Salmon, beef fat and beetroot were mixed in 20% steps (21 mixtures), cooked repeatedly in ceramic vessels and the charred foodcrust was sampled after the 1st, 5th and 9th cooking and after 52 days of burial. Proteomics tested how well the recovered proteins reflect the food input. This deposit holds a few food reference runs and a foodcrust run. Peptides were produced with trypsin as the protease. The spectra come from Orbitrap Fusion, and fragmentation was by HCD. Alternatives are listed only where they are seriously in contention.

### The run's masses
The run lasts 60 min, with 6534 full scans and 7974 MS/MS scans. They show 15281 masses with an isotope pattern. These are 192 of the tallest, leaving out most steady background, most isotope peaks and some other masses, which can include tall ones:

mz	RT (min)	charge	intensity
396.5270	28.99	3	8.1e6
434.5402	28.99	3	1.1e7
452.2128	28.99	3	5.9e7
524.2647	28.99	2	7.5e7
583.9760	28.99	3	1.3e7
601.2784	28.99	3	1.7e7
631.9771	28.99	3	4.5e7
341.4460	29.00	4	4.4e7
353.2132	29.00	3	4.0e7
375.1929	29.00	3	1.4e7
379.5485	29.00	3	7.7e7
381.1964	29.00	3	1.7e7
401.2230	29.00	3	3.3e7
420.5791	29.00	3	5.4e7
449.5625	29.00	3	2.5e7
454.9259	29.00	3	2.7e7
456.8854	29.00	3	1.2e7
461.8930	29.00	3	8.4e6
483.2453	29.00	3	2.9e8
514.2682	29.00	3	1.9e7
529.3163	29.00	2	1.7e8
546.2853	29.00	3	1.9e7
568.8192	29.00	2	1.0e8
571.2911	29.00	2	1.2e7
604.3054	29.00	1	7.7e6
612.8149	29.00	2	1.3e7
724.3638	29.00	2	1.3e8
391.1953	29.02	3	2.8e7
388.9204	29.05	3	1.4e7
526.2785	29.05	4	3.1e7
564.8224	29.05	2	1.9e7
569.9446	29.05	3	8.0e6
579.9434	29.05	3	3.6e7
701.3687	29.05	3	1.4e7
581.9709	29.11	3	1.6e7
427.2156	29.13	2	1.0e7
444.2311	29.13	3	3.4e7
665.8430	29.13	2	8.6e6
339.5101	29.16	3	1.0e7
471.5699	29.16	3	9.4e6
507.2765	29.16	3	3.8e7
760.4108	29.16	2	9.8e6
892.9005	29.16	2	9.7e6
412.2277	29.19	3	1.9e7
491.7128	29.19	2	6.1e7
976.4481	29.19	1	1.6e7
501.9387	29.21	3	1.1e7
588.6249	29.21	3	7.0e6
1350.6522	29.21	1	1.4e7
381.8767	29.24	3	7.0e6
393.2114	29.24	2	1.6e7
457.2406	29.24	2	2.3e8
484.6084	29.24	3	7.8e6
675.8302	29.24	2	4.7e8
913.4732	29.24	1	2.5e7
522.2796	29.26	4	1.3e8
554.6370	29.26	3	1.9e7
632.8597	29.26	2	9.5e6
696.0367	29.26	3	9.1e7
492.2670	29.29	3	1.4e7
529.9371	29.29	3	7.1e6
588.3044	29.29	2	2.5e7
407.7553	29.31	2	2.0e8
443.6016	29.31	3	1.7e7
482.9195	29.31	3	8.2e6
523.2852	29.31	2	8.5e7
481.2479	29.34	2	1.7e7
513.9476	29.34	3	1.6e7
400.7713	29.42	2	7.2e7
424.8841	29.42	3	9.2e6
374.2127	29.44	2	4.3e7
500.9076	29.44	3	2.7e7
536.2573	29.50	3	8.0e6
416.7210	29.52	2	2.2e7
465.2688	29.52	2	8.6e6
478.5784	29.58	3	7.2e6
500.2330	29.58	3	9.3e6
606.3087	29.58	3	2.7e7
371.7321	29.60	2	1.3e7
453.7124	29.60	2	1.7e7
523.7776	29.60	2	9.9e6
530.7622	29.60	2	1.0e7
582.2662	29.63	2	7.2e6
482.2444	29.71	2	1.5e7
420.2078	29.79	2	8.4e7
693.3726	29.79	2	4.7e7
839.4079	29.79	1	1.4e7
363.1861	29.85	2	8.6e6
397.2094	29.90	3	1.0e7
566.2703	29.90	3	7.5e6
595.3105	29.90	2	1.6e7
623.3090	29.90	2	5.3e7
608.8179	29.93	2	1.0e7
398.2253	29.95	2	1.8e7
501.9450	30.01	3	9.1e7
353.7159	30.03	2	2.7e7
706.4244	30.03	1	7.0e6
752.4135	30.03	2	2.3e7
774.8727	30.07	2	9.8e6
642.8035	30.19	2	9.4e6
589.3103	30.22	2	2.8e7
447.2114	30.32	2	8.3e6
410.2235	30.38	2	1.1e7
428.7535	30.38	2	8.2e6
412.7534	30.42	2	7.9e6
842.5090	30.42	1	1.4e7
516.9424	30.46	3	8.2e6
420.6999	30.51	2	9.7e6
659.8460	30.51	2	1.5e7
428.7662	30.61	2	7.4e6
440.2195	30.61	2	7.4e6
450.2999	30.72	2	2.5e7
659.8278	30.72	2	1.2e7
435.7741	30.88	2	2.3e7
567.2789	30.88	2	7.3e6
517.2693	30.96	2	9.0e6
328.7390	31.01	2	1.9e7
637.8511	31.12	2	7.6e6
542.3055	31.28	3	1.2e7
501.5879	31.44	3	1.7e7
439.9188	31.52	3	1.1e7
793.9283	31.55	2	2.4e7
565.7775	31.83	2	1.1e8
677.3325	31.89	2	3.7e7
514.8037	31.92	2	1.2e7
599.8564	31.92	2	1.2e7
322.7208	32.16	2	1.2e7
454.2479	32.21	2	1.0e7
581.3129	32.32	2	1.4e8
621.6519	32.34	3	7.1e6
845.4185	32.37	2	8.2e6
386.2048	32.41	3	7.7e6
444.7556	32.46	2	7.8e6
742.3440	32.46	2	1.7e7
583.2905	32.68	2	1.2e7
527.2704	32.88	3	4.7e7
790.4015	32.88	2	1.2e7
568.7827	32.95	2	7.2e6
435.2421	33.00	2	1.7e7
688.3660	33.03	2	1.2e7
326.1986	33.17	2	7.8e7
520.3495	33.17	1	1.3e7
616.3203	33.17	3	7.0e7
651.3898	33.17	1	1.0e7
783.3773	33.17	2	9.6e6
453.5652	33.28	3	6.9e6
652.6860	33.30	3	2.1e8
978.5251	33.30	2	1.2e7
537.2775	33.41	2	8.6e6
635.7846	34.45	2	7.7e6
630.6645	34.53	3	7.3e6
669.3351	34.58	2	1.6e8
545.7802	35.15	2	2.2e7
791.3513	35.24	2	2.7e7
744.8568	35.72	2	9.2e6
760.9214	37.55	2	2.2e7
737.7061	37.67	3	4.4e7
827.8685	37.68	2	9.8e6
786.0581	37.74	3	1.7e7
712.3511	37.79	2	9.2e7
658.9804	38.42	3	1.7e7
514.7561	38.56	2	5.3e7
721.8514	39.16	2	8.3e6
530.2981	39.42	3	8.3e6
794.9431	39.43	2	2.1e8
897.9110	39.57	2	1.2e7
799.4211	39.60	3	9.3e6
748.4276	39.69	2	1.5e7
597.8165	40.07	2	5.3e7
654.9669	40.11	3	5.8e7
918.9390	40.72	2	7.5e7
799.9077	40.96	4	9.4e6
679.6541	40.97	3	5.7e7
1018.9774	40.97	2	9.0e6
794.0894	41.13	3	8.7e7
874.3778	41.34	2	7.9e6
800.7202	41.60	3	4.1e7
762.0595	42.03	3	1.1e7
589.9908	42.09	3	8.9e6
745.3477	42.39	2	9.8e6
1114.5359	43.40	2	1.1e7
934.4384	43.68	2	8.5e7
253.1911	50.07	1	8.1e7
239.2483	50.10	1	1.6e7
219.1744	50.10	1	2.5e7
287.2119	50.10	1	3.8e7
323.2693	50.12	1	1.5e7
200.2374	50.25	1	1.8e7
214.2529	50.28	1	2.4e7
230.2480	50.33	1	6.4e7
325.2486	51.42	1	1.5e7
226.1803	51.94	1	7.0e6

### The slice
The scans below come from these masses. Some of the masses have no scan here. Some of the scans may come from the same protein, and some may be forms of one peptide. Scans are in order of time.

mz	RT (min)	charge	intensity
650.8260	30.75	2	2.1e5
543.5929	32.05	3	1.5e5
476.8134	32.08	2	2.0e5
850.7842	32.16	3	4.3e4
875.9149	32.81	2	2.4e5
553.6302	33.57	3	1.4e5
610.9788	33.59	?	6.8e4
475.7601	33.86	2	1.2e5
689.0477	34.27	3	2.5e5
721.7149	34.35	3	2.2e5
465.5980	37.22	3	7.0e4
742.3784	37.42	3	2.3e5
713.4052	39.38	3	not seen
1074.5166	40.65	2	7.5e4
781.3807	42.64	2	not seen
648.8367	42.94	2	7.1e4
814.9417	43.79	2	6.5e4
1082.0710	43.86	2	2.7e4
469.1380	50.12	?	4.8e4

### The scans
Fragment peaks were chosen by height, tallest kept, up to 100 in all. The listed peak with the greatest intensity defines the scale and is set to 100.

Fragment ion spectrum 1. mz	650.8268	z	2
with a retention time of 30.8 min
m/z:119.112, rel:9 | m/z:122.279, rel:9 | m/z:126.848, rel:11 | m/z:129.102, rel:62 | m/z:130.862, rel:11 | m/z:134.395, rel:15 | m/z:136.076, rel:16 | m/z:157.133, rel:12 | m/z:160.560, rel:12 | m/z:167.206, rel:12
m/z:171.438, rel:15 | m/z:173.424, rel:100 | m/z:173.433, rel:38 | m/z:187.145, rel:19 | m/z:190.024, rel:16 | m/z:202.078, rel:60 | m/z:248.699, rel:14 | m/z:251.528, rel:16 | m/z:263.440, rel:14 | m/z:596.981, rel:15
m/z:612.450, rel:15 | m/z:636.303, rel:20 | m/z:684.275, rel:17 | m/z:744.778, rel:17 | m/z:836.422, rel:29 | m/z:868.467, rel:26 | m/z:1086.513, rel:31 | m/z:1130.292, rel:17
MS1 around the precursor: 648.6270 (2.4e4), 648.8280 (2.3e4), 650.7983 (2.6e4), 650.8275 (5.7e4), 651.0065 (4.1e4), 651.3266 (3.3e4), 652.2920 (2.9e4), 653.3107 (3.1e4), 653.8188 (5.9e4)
Assigned peaks: 129.10 [y1-H2O] | 136.08 [immonium Y] | 187.15 [a2] | 636.30 [y5] | 836.42 [y7] | 1086.51 [y9]
Candidate: ITSYTVEMQTK [0.85]
Protein: a variant or close relative of Titin isoform X1 (ttn.2, A0A1S3PNJ9, Salmo salar)

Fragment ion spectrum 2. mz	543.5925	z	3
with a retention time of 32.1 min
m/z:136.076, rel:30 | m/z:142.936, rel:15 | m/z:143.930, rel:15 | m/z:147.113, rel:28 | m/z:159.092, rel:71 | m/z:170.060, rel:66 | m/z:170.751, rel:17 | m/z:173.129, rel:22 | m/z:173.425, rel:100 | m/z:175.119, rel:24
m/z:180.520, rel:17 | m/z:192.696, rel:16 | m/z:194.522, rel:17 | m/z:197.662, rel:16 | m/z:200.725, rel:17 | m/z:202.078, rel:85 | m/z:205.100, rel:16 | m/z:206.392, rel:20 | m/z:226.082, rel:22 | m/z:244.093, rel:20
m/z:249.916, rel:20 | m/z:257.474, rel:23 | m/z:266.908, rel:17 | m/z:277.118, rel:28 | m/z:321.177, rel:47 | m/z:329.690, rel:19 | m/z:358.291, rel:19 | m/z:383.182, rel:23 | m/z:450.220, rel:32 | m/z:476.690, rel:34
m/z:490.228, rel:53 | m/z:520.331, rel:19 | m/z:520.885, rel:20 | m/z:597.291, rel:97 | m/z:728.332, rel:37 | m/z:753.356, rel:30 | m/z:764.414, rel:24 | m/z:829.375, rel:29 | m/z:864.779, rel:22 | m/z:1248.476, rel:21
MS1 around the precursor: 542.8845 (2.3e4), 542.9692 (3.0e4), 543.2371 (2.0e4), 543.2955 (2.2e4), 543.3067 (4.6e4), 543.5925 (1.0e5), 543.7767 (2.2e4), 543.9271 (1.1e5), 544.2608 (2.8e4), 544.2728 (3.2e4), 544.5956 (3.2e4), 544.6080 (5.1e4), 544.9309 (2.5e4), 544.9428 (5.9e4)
Assigned peaks: 147.11 [y1] | 159.09 [immonium W] | 321.18 [y3] | 450.22 [y4] | 597.29 [y5] | 728.33 [y6] | 829.38 [y7]
Candidate: WLKNEETMFESSK [0.98]
Protein: a variant or close relative of Titin isoform X1 (ttn.2, A0A1S3PNJ9, Salmo salar)

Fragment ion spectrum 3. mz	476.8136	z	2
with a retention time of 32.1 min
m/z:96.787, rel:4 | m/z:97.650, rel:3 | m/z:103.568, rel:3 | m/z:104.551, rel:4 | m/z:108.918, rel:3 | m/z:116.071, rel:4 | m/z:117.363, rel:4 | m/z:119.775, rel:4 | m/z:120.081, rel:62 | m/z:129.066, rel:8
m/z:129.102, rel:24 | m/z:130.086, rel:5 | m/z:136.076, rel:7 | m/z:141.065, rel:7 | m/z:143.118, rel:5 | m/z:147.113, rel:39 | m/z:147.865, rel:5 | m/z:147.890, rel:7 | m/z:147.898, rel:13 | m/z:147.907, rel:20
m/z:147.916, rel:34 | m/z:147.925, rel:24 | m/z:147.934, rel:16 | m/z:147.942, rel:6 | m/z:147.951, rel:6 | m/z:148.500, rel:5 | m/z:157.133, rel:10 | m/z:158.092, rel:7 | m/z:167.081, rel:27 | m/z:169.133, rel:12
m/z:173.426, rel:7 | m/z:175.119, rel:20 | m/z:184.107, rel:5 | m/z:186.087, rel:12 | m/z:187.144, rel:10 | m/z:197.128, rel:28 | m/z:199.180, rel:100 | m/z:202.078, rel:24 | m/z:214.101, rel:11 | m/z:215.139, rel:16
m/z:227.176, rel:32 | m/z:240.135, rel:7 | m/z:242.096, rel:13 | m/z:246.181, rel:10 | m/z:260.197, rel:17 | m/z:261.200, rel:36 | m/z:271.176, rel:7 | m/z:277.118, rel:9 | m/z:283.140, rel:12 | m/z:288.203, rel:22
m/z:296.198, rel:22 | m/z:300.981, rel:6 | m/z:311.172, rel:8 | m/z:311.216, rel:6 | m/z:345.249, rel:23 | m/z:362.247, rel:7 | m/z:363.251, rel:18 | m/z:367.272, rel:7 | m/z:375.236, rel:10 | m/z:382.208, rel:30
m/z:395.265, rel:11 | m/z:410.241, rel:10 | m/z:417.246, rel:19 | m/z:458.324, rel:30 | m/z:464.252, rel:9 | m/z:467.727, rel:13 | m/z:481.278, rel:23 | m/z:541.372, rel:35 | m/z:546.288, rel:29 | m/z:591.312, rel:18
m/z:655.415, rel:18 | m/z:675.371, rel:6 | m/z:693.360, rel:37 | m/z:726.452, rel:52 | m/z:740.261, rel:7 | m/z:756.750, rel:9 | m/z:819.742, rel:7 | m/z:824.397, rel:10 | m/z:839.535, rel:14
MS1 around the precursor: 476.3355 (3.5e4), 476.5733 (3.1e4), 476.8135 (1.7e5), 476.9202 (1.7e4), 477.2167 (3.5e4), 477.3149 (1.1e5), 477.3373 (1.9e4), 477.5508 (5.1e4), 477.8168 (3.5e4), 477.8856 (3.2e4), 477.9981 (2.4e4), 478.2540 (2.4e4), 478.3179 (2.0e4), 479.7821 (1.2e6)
Assigned peaks: 129.10 [y1-H2O] | 130.09 [y1-NH3] | 147.11 [y1] | 199.18 [a2] | 227.18 [b2] | 246.18 [y2] | 283.14 [int. ANP] | 296.20 [int. PVV] | 311.17 [int. NPV] | 345.25 [y3] | 382.21 [int. ANPV] | 395.27 [int. PVVV] | 410.24 [int. NPVV] | 541.37 [y5] | 655.42 [y6] | 726.45 [y7] | 839.54 [y8]
Candidate: LLANPVVVK [0.98]
Protein: a variant or close relative of Titin isoform X1 (ttn.2, A0A1S3PNJ9, Salmo salar)

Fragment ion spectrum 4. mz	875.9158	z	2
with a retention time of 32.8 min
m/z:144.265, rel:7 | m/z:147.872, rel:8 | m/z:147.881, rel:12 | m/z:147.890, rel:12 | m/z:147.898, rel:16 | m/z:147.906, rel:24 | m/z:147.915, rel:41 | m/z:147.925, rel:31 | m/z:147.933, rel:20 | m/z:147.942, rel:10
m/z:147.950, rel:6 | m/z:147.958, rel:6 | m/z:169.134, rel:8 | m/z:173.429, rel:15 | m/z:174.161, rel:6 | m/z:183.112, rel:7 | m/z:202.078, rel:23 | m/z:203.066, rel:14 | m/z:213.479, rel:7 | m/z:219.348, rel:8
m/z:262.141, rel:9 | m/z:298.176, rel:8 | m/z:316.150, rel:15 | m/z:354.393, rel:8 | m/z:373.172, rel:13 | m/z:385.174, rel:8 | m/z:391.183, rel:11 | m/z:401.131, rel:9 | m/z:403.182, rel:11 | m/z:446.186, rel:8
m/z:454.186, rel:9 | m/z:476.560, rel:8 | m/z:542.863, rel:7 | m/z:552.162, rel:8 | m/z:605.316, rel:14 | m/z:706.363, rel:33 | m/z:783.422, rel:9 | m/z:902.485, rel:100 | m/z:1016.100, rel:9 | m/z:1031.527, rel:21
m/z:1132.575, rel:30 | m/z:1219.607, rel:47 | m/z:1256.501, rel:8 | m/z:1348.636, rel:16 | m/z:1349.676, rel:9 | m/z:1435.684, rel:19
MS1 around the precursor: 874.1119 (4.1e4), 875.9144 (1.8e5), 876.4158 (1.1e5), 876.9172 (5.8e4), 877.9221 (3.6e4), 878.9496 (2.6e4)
Assigned peaks: 203.07 [b2] | 262.14 [y2] | 298.18 [int. PVT] | 316.15 [b3] | 373.17 [y3-H2O] | 385.17 [b4-H2O] | 391.18 [y3] | 403.18 [b4] | 605.32 [y5] | 706.36 [y6] | 902.49 [y8] | 1031.53 [y9] | 1132.58 [y10] | 1219.61 [y11] | 1435.68 [y13]
Candidate: SDLSESTEPVTTIEDK [0.99]
Protein: a variant or close relative of Titin isoform X1 (ttn.2, A0A1S3PNJ9, Salmo salar)

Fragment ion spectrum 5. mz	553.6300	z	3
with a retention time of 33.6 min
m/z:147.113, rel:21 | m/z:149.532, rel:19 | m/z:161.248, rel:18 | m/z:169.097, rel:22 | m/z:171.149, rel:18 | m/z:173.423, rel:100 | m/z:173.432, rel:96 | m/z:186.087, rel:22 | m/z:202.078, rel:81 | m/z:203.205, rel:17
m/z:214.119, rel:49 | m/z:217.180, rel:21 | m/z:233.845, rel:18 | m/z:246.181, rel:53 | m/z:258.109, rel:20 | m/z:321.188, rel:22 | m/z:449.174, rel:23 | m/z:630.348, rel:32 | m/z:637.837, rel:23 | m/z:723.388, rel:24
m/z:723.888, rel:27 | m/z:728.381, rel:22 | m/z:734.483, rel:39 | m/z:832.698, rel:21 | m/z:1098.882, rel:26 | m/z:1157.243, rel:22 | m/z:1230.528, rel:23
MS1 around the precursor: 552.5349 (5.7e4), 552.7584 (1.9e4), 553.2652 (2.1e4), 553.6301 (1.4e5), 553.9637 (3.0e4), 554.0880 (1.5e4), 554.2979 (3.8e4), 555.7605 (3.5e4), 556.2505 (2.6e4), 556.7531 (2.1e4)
Assigned peaks: 147.11 [y1] | 214.12 [b2] | 246.18 [y2] | 258.11 [int. ADA] | 630.35 [y11^2] | 723.39 [y13^2] | 723.89 [y13^2 iso1] | 734.48 [y6]
Candidate: VNADATDTHLYLVVK [0.90]
Protein: a variant or close relative of Titin isoform X1 (ttn.2, A0A1S3PNJ9, Salmo salar)

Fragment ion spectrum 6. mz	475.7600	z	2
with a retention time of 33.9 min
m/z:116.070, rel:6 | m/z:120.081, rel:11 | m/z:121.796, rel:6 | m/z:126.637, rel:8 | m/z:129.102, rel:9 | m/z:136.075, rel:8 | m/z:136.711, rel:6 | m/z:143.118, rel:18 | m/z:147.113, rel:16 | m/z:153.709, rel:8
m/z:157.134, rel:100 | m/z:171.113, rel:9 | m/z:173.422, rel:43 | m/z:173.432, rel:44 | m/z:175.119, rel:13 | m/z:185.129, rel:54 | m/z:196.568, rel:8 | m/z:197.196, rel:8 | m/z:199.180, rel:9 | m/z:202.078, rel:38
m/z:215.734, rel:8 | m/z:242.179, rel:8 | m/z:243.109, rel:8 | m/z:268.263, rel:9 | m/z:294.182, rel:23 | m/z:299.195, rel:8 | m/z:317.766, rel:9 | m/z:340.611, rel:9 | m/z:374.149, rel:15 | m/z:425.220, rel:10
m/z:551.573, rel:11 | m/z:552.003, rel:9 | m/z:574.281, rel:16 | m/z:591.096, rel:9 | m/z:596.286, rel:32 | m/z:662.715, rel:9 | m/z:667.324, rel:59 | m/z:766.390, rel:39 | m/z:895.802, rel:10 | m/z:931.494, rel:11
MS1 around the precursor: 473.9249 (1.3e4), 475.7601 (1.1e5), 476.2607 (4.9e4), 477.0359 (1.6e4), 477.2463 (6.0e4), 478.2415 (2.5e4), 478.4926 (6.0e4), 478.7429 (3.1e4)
Assigned peaks: 120.08 [immonium F] | 129.10 [y1-H2O] | 143.12 [int. VA-CO] | 147.11 [y1] | 157.13 [a2] | 171.11 [int. VA] | 185.13 [b2] | 243.11 [int. AGN] | 294.18 [y2] | 374.15 [int. AGNM] | 425.22 [y3] | 596.29 [y5] | 667.32 [y6] | 766.39 [y7]
Candidate: ALVAGNMFK [0.95]
Protein: a variant or close relative of Titin isoform X1 (ttn.2, A0A1S3PNJ9, Salmo salar)

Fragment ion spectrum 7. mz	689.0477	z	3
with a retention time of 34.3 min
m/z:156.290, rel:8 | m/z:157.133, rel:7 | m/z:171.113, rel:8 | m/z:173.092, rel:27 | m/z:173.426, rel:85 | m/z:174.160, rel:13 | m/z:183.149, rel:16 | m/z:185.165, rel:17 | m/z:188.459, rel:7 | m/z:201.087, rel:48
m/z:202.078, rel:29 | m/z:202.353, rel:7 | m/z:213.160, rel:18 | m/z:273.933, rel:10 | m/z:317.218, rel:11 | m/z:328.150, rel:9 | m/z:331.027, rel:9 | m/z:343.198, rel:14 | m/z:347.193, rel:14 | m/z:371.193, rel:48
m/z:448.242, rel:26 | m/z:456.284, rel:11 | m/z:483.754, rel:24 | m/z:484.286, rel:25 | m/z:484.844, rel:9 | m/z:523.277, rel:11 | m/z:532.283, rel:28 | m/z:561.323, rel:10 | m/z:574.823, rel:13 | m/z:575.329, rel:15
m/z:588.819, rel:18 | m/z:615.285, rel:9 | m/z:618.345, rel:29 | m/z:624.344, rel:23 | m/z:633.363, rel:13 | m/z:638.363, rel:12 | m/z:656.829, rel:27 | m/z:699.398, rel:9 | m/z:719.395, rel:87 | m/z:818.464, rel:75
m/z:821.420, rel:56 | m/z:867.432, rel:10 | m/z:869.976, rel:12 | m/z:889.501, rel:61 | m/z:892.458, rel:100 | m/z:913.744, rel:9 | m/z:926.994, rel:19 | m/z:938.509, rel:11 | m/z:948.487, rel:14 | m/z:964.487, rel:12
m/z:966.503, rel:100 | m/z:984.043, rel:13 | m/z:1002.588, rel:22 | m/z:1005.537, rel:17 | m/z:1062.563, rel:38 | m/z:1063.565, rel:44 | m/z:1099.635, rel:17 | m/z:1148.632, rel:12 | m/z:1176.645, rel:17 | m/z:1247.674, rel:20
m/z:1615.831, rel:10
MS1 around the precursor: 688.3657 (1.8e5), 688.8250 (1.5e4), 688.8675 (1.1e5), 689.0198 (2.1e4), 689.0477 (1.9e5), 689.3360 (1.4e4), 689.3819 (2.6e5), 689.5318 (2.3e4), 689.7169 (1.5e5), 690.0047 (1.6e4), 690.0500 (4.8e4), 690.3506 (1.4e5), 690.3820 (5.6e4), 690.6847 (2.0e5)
Assigned peaks: 171.11 [int. AV] | 173.09 [int. TA] | 185.17 [a2] | 213.16 [b2] | 343.20 [int. GLTA] | 347.19 [y3] | 448.24 [y4] | 483.75 [b10^2] | 484.29 [b4] | 523.28 [b11-H2O^2] | 532.28 [b11^2] | 561.32 [y5] | 588.82 [b12^2] | 618.35 [y6] | 624.34 [b13^2] | 638.36 [b6] | 719.40 [y7] | 818.46 [y8] | 889.50 [y9] | 892.46 [b9-NH3] | 926.99 [y19^2] | 938.51 [a10] | 948.49 [b10-H2O] | 966.50 [b10] | 1002.59 [y10] | 1063.57 [b11] | 1099.64 [y11] | 1176.65 [b12] | 1247.67 [b13]
Candidate: VLDRPGPSSGPLAVTGLTAEK [0.99]
Protein: a variant or close relative of Titin isoform X1 (ttn.2, A0A1S3PNJ9, Salmo salar)
Probably co-isolated: AEIGIAMGSGTAVAK, charge 2, m/z 688.37; its peaks: 201.09 [b2] | 317.22 [y3] | 371.19 [b4] | 821.42 [y9] | 1005.54 [y11] | 1062.56 [y12]

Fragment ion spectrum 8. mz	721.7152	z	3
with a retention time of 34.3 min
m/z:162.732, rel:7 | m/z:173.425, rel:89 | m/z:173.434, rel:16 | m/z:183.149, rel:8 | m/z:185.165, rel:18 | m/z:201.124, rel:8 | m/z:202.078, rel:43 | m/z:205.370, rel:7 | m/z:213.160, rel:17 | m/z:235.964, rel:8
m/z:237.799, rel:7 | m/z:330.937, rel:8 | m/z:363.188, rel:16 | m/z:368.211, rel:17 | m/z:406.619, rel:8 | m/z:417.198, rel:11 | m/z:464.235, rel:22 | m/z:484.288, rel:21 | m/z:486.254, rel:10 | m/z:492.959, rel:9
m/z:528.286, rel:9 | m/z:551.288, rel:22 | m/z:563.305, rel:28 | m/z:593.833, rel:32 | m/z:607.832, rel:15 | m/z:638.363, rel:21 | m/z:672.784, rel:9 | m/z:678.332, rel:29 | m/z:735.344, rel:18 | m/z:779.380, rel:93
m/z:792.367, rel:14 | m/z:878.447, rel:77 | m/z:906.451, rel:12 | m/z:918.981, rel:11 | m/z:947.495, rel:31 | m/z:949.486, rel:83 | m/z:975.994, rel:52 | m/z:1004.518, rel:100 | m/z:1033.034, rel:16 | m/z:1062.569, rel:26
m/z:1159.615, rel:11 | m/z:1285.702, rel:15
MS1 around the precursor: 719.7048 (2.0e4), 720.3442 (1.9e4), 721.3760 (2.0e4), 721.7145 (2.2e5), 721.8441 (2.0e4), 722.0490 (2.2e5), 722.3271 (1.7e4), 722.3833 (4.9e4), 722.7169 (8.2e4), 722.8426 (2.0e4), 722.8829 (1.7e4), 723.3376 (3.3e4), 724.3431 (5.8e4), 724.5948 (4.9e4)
Assigned peaks: 185.17 [a2] | 201.12 [int. VT] | 213.16 [b2] | 363.19 [y3] | 368.21 [b7^2] | 417.20 [int. TDVT] | 464.24 [y4] | 484.29 [b4] | 551.29 [b11^2] | 563.31 [y5] | 607.83 [b12^2] | 638.36 [b6] | 678.33 [y6] | 779.38 [y7] | 878.45 [y8] | 947.50 [b9] | 949.49 [y9] | 975.99 [y19^2] | 1004.52 [b10] | 1062.57 [y10] | 1159.62 [y11] | 1285.70 [b13]
Candidate: VLDRPGPPDGPLAVTDVTSEK [0.99]
Protein: a variant or close relative of Titin isoform X1 (ttn.2, A0A1S3PNJ9, Salmo salar)

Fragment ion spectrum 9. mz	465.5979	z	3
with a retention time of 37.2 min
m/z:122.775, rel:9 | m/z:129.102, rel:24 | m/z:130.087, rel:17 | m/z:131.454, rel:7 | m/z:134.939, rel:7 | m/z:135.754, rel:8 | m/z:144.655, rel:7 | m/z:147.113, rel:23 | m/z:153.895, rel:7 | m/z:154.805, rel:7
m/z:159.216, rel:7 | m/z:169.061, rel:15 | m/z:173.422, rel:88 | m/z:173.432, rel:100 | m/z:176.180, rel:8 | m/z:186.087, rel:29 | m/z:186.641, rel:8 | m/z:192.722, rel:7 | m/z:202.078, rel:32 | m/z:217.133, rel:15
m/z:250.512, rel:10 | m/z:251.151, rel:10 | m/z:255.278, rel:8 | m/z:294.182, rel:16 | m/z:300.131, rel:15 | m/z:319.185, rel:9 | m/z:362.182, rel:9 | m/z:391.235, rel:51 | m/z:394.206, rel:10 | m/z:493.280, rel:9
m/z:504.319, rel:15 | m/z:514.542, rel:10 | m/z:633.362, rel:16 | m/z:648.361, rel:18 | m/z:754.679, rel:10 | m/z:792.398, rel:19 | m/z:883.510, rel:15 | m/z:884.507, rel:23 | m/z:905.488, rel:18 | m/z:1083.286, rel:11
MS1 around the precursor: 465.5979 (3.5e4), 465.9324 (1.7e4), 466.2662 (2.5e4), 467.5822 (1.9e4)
Assigned peaks: 129.10 [a2] | 130.09 [y1-NH3] | 147.11 [y1] | 294.18 [y2] | 300.13 [int. GQN] | 391.24 [y3] | 493.28 [int. IHIE] | 504.32 [y4] | 633.36 [y5] | 648.36 [y11^2] | 883.51 [y7]
Candidate: VGQNIHIELPFK [0.99]
Protein: a variant or close relative of Titin isoform X1 (ttn.2, A0A1S3PNJ9, Salmo salar)

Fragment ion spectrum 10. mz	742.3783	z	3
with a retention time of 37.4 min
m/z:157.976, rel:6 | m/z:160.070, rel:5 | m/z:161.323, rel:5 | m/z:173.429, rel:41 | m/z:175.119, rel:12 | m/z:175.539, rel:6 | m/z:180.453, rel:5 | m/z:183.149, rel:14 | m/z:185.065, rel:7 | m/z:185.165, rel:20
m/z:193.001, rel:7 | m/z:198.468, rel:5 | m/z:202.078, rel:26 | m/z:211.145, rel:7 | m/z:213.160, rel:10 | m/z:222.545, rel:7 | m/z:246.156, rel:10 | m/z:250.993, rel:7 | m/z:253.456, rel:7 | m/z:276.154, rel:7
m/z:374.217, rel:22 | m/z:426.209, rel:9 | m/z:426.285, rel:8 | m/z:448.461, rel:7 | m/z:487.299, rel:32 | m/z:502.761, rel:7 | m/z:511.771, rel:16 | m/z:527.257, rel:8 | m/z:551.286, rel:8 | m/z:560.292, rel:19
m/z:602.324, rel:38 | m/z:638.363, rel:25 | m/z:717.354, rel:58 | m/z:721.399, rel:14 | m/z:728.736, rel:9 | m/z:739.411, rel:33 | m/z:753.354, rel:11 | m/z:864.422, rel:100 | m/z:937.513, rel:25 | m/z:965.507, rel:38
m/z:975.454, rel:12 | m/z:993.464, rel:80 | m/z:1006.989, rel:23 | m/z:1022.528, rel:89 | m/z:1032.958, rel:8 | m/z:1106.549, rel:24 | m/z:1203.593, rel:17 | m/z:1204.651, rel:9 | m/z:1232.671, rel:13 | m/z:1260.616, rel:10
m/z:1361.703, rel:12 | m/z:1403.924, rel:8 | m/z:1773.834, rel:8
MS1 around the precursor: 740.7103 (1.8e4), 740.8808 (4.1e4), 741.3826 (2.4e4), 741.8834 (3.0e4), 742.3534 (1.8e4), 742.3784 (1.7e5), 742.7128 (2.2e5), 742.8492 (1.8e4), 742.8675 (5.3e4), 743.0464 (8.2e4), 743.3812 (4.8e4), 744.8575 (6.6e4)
Assigned peaks: 175.12 [y1] | 183.15 [int. PL-CO] | 185.17 [a2] | 211.15 [int. PL] | 213.16 [b2] | 246.16 [y2] | 374.22 [y3] | 426.21 [int. GRPD] | 426.29 [b4] | 487.30 [y4] | 502.76 [b10-H2O^2] | 511.77 [b10^2] | 551.29 [b11-H2O^2] | 560.29 [b11^2] | 602.32 [y5] | 638.36 [b6] | 717.35 [y6] | 721.40 [b7-H2O] | 739.41 [b7] | 864.42 [y7] | 937.51 [a9] | 965.51 [b9] | 975.45 [y8-H2O] | 993.46 [y8] | 1006.99 [y18^2] | 1022.53 [b10] | 1106.55 [y9] | 1203.59 [y10] | 1232.67 [b12] | 1260.62 [y11] | 1361.70 [b13]
Candidate: VIGRPDTPEGPLEFDDIQAR [0.99]
Protein: a variant or close relative of Titin isoform X1 (ttn.2, A0A1S3PNJ9, Salmo salar)

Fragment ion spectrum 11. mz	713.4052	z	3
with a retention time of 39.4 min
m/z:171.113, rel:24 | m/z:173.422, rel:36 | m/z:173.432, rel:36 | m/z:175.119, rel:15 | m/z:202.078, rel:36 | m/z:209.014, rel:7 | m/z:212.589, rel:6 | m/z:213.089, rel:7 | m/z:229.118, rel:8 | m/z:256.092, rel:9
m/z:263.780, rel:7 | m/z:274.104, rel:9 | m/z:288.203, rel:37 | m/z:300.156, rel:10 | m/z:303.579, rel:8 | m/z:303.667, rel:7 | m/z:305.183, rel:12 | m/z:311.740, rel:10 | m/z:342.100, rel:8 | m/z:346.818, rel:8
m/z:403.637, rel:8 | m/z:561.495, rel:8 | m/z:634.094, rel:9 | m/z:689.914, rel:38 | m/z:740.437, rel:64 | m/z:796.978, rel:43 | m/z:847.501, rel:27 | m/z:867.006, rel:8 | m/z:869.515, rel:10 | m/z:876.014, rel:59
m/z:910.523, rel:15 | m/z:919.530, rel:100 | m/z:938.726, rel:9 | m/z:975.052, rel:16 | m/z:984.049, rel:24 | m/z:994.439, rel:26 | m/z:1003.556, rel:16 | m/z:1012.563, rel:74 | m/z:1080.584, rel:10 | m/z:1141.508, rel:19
Assigned peaks: 171.11 [b2] | 175.12 [y1] | 256.09 [int. GES-H2O] | 274.10 [int. GES] | 288.20 [y2] | 300.16 [b3] | 689.91 [y12^2] | 740.44 [y13^2] | 796.98 [y14^2] | 847.50 [y15^2] | 867.01 [y16-H2O^2] | 876.01 [y16^2] | 910.52 [y17-H2O^2] | 919.53 [y17^2] | 975.05 [y18-H2O^2] | 984.05 [y18^2] | 1003.56 [y19-H2O^2] | 1012.56 [y19^2]
Candidate: LGESGTLTSQIIGRPLPEIR isolated at M+1 [0.99]
Protein: a variant or close relative of Titin isoform X1 (ttn.2, A0A1S3PNJ9, Salmo salar)

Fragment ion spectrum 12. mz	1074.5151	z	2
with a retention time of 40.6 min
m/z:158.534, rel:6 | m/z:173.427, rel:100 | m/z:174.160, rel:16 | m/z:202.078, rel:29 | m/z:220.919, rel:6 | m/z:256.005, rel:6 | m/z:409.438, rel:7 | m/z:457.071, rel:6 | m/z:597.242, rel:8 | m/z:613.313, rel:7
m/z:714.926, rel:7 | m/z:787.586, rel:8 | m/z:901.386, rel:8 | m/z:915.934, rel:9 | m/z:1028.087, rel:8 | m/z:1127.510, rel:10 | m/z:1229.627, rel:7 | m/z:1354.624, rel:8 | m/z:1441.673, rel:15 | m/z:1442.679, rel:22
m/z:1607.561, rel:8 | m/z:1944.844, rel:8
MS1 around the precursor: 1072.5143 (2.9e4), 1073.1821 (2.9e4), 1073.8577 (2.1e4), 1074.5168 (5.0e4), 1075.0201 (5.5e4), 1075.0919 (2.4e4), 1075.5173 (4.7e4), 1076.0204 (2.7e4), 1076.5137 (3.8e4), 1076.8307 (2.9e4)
Assigned peaks: 613.31 [y4] | 1127.51 [y9] | 1354.62 [y11] | 1441.67 [y12] | 1442.68 [y12 iso1]
Candidate: YLETTVSNLAQGEEYQFR [0.60]
Protein: a variant or close relative of Titin isoform X1 (ttn.2, A0A1S3PNJ9, Salmo salar), if the peptide is right

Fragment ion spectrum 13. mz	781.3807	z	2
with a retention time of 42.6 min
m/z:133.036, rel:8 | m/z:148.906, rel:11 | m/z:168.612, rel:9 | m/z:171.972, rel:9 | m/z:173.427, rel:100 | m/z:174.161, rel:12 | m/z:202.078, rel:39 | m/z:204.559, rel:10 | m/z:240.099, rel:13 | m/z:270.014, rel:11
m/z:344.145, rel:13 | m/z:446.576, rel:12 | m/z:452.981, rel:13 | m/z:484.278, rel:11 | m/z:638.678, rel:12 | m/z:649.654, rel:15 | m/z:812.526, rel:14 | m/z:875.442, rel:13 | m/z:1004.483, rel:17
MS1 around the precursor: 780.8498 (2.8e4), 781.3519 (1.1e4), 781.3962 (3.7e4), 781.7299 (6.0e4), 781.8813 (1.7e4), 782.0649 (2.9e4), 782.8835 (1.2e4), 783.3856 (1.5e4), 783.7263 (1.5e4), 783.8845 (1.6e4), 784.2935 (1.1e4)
Assigned peaks: 344.15 [b3] | 875.44 [y7] | 1004.48 [y8]
Candidate: IDDLTEGGIYYFR [0.90]
Protein: a variant or close relative of Titin isoform X1 (ttn.2, A0A1S3PNJ9, Salmo salar)

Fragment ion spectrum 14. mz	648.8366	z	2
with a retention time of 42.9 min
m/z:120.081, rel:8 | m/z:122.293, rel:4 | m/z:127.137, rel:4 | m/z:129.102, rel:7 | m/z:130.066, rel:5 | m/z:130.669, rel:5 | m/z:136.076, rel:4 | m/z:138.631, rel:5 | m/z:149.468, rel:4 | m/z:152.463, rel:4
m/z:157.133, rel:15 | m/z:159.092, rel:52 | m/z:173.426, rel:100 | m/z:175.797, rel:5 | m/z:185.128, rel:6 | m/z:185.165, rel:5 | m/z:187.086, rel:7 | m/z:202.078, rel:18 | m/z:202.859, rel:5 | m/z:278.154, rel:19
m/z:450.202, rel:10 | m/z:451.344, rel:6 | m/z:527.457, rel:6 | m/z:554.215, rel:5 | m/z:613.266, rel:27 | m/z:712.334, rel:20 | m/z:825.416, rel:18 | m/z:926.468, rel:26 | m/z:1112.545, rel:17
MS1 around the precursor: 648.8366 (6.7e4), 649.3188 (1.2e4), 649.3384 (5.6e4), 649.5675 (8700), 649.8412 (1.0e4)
Assigned peaks: 129.10 [y1-H2O] | 136.08 [immonium Y] | 157.13 [a2] | 159.09 [immonium W] | 185.13 [b2] | 278.15 [y2] | 450.20 [y4] | 613.27 [y5] | 712.33 [y6] | 825.42 [y7] | 926.47 [y8] | 1112.55 [y9]
Candidate: LAWTLVYGDMK [0.99]
Protein: a variant or close relative of Titin isoform X1 (ttn.2, A0A1S3PNJ9, Salmo salar)

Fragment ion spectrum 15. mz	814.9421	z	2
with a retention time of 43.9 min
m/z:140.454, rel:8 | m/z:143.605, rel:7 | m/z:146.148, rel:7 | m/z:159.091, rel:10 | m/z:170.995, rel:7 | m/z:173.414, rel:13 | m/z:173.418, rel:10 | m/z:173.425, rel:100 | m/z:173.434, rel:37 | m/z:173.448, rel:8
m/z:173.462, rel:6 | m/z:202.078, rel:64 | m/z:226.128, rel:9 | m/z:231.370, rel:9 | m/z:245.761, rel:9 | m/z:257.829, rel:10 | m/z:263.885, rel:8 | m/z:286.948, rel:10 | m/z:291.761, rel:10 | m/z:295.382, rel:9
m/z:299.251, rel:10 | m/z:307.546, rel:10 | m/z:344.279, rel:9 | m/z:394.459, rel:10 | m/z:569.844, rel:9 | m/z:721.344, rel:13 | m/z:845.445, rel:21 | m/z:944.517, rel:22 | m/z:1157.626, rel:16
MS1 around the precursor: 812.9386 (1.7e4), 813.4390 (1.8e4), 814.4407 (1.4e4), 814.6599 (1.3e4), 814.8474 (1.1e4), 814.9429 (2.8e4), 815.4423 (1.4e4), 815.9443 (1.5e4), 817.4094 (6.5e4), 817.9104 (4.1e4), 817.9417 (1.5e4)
Assigned peaks: 159.09 [immonium W] | 845.45 [y7] | 944.52 [y8] | 1157.63 [y10]
Candidate: LAWTNVVSELQVNR [0.60]
Protein: a variant or close relative of Titin isoform X1 (ttn.2, A0A1S3PNJ9, Salmo salar), if the peptide is right

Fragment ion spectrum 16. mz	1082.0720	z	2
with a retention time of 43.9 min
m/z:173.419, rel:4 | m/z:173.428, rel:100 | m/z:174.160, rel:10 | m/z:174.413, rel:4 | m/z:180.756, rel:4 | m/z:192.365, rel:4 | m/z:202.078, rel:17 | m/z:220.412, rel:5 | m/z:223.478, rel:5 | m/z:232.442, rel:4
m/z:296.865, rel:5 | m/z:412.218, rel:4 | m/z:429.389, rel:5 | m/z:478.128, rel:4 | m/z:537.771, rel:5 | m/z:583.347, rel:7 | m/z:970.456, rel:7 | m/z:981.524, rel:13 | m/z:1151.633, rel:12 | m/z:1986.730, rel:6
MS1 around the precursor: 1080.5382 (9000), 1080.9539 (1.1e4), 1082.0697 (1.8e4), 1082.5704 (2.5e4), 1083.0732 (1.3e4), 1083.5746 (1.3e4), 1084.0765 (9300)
Assigned peaks: 583.35 [y5] | 981.52 [y9] | 1151.63 [y11]
Candidate: VLAENEWGIGLPAETPEPLK [0.60]
Protein: a variant or close relative of Titin isoform X1 (ttn.2, A0A1S3PNJ9, Salmo salar), if the peptide is right

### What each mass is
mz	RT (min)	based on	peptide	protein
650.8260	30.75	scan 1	ITSYTVEMQTK	a variant or close relative of ttn.2
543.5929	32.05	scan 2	WLKNEETMFESSK	a variant or close relative of ttn.2
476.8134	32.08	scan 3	LLANPVVVK	a variant or close relative of ttn.2
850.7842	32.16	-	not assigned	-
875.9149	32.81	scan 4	SDLSESTEPVTTIEDK	a variant or close relative of ttn.2
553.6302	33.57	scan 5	VNADATDTHLYLVVK	a variant or close relative of ttn.2
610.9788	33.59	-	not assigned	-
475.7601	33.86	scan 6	ALVAGNMFK	a variant or close relative of ttn.2
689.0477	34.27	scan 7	VLDRPGPSSGPLAVTGLTAEK	a variant or close relative of ttn.2
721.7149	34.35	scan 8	VLDRPGPPDGPLAVTDVTSEK	a variant or close relative of ttn.2
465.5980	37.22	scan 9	VGQNIHIELPFK	a variant or close relative of ttn.2
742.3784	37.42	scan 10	VIGRPDTPEGPLEFDDIQAR	a variant or close relative of ttn.2
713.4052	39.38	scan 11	LGESGTLTSQIIGRPLPEIR isolated at M+1	a variant or close relative of ttn.2
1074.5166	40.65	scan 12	YLETTVSNLAQGEEYQFR (uncertain)	a variant or close relative of ttn.2, if the peptide is right
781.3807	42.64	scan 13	IDDLTEGGIYYFR	a variant or close relative of ttn.2
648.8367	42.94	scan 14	LAWTLVYGDMK	a variant or close relative of ttn.2
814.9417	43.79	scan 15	LAWTNVVSELQVNR (uncertain)	a variant or close relative of ttn.2, if the peptide is right
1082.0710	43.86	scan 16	VLAENEWGIGLPAETPEPLK (uncertain)	a variant or close relative of ttn.2, if the peptide is right
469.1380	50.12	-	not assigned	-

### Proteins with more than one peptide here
- Scans 1, 2, 3, 4, 5, 6, 7, 8, 9, 10, 11, 13 and 14: 13 peptides of Titin isoform X1 (ttn.2, A0A1S3PNJ9, Salmo salar) or of its close relatives. Scans 12, 15 and 16 may belong here too.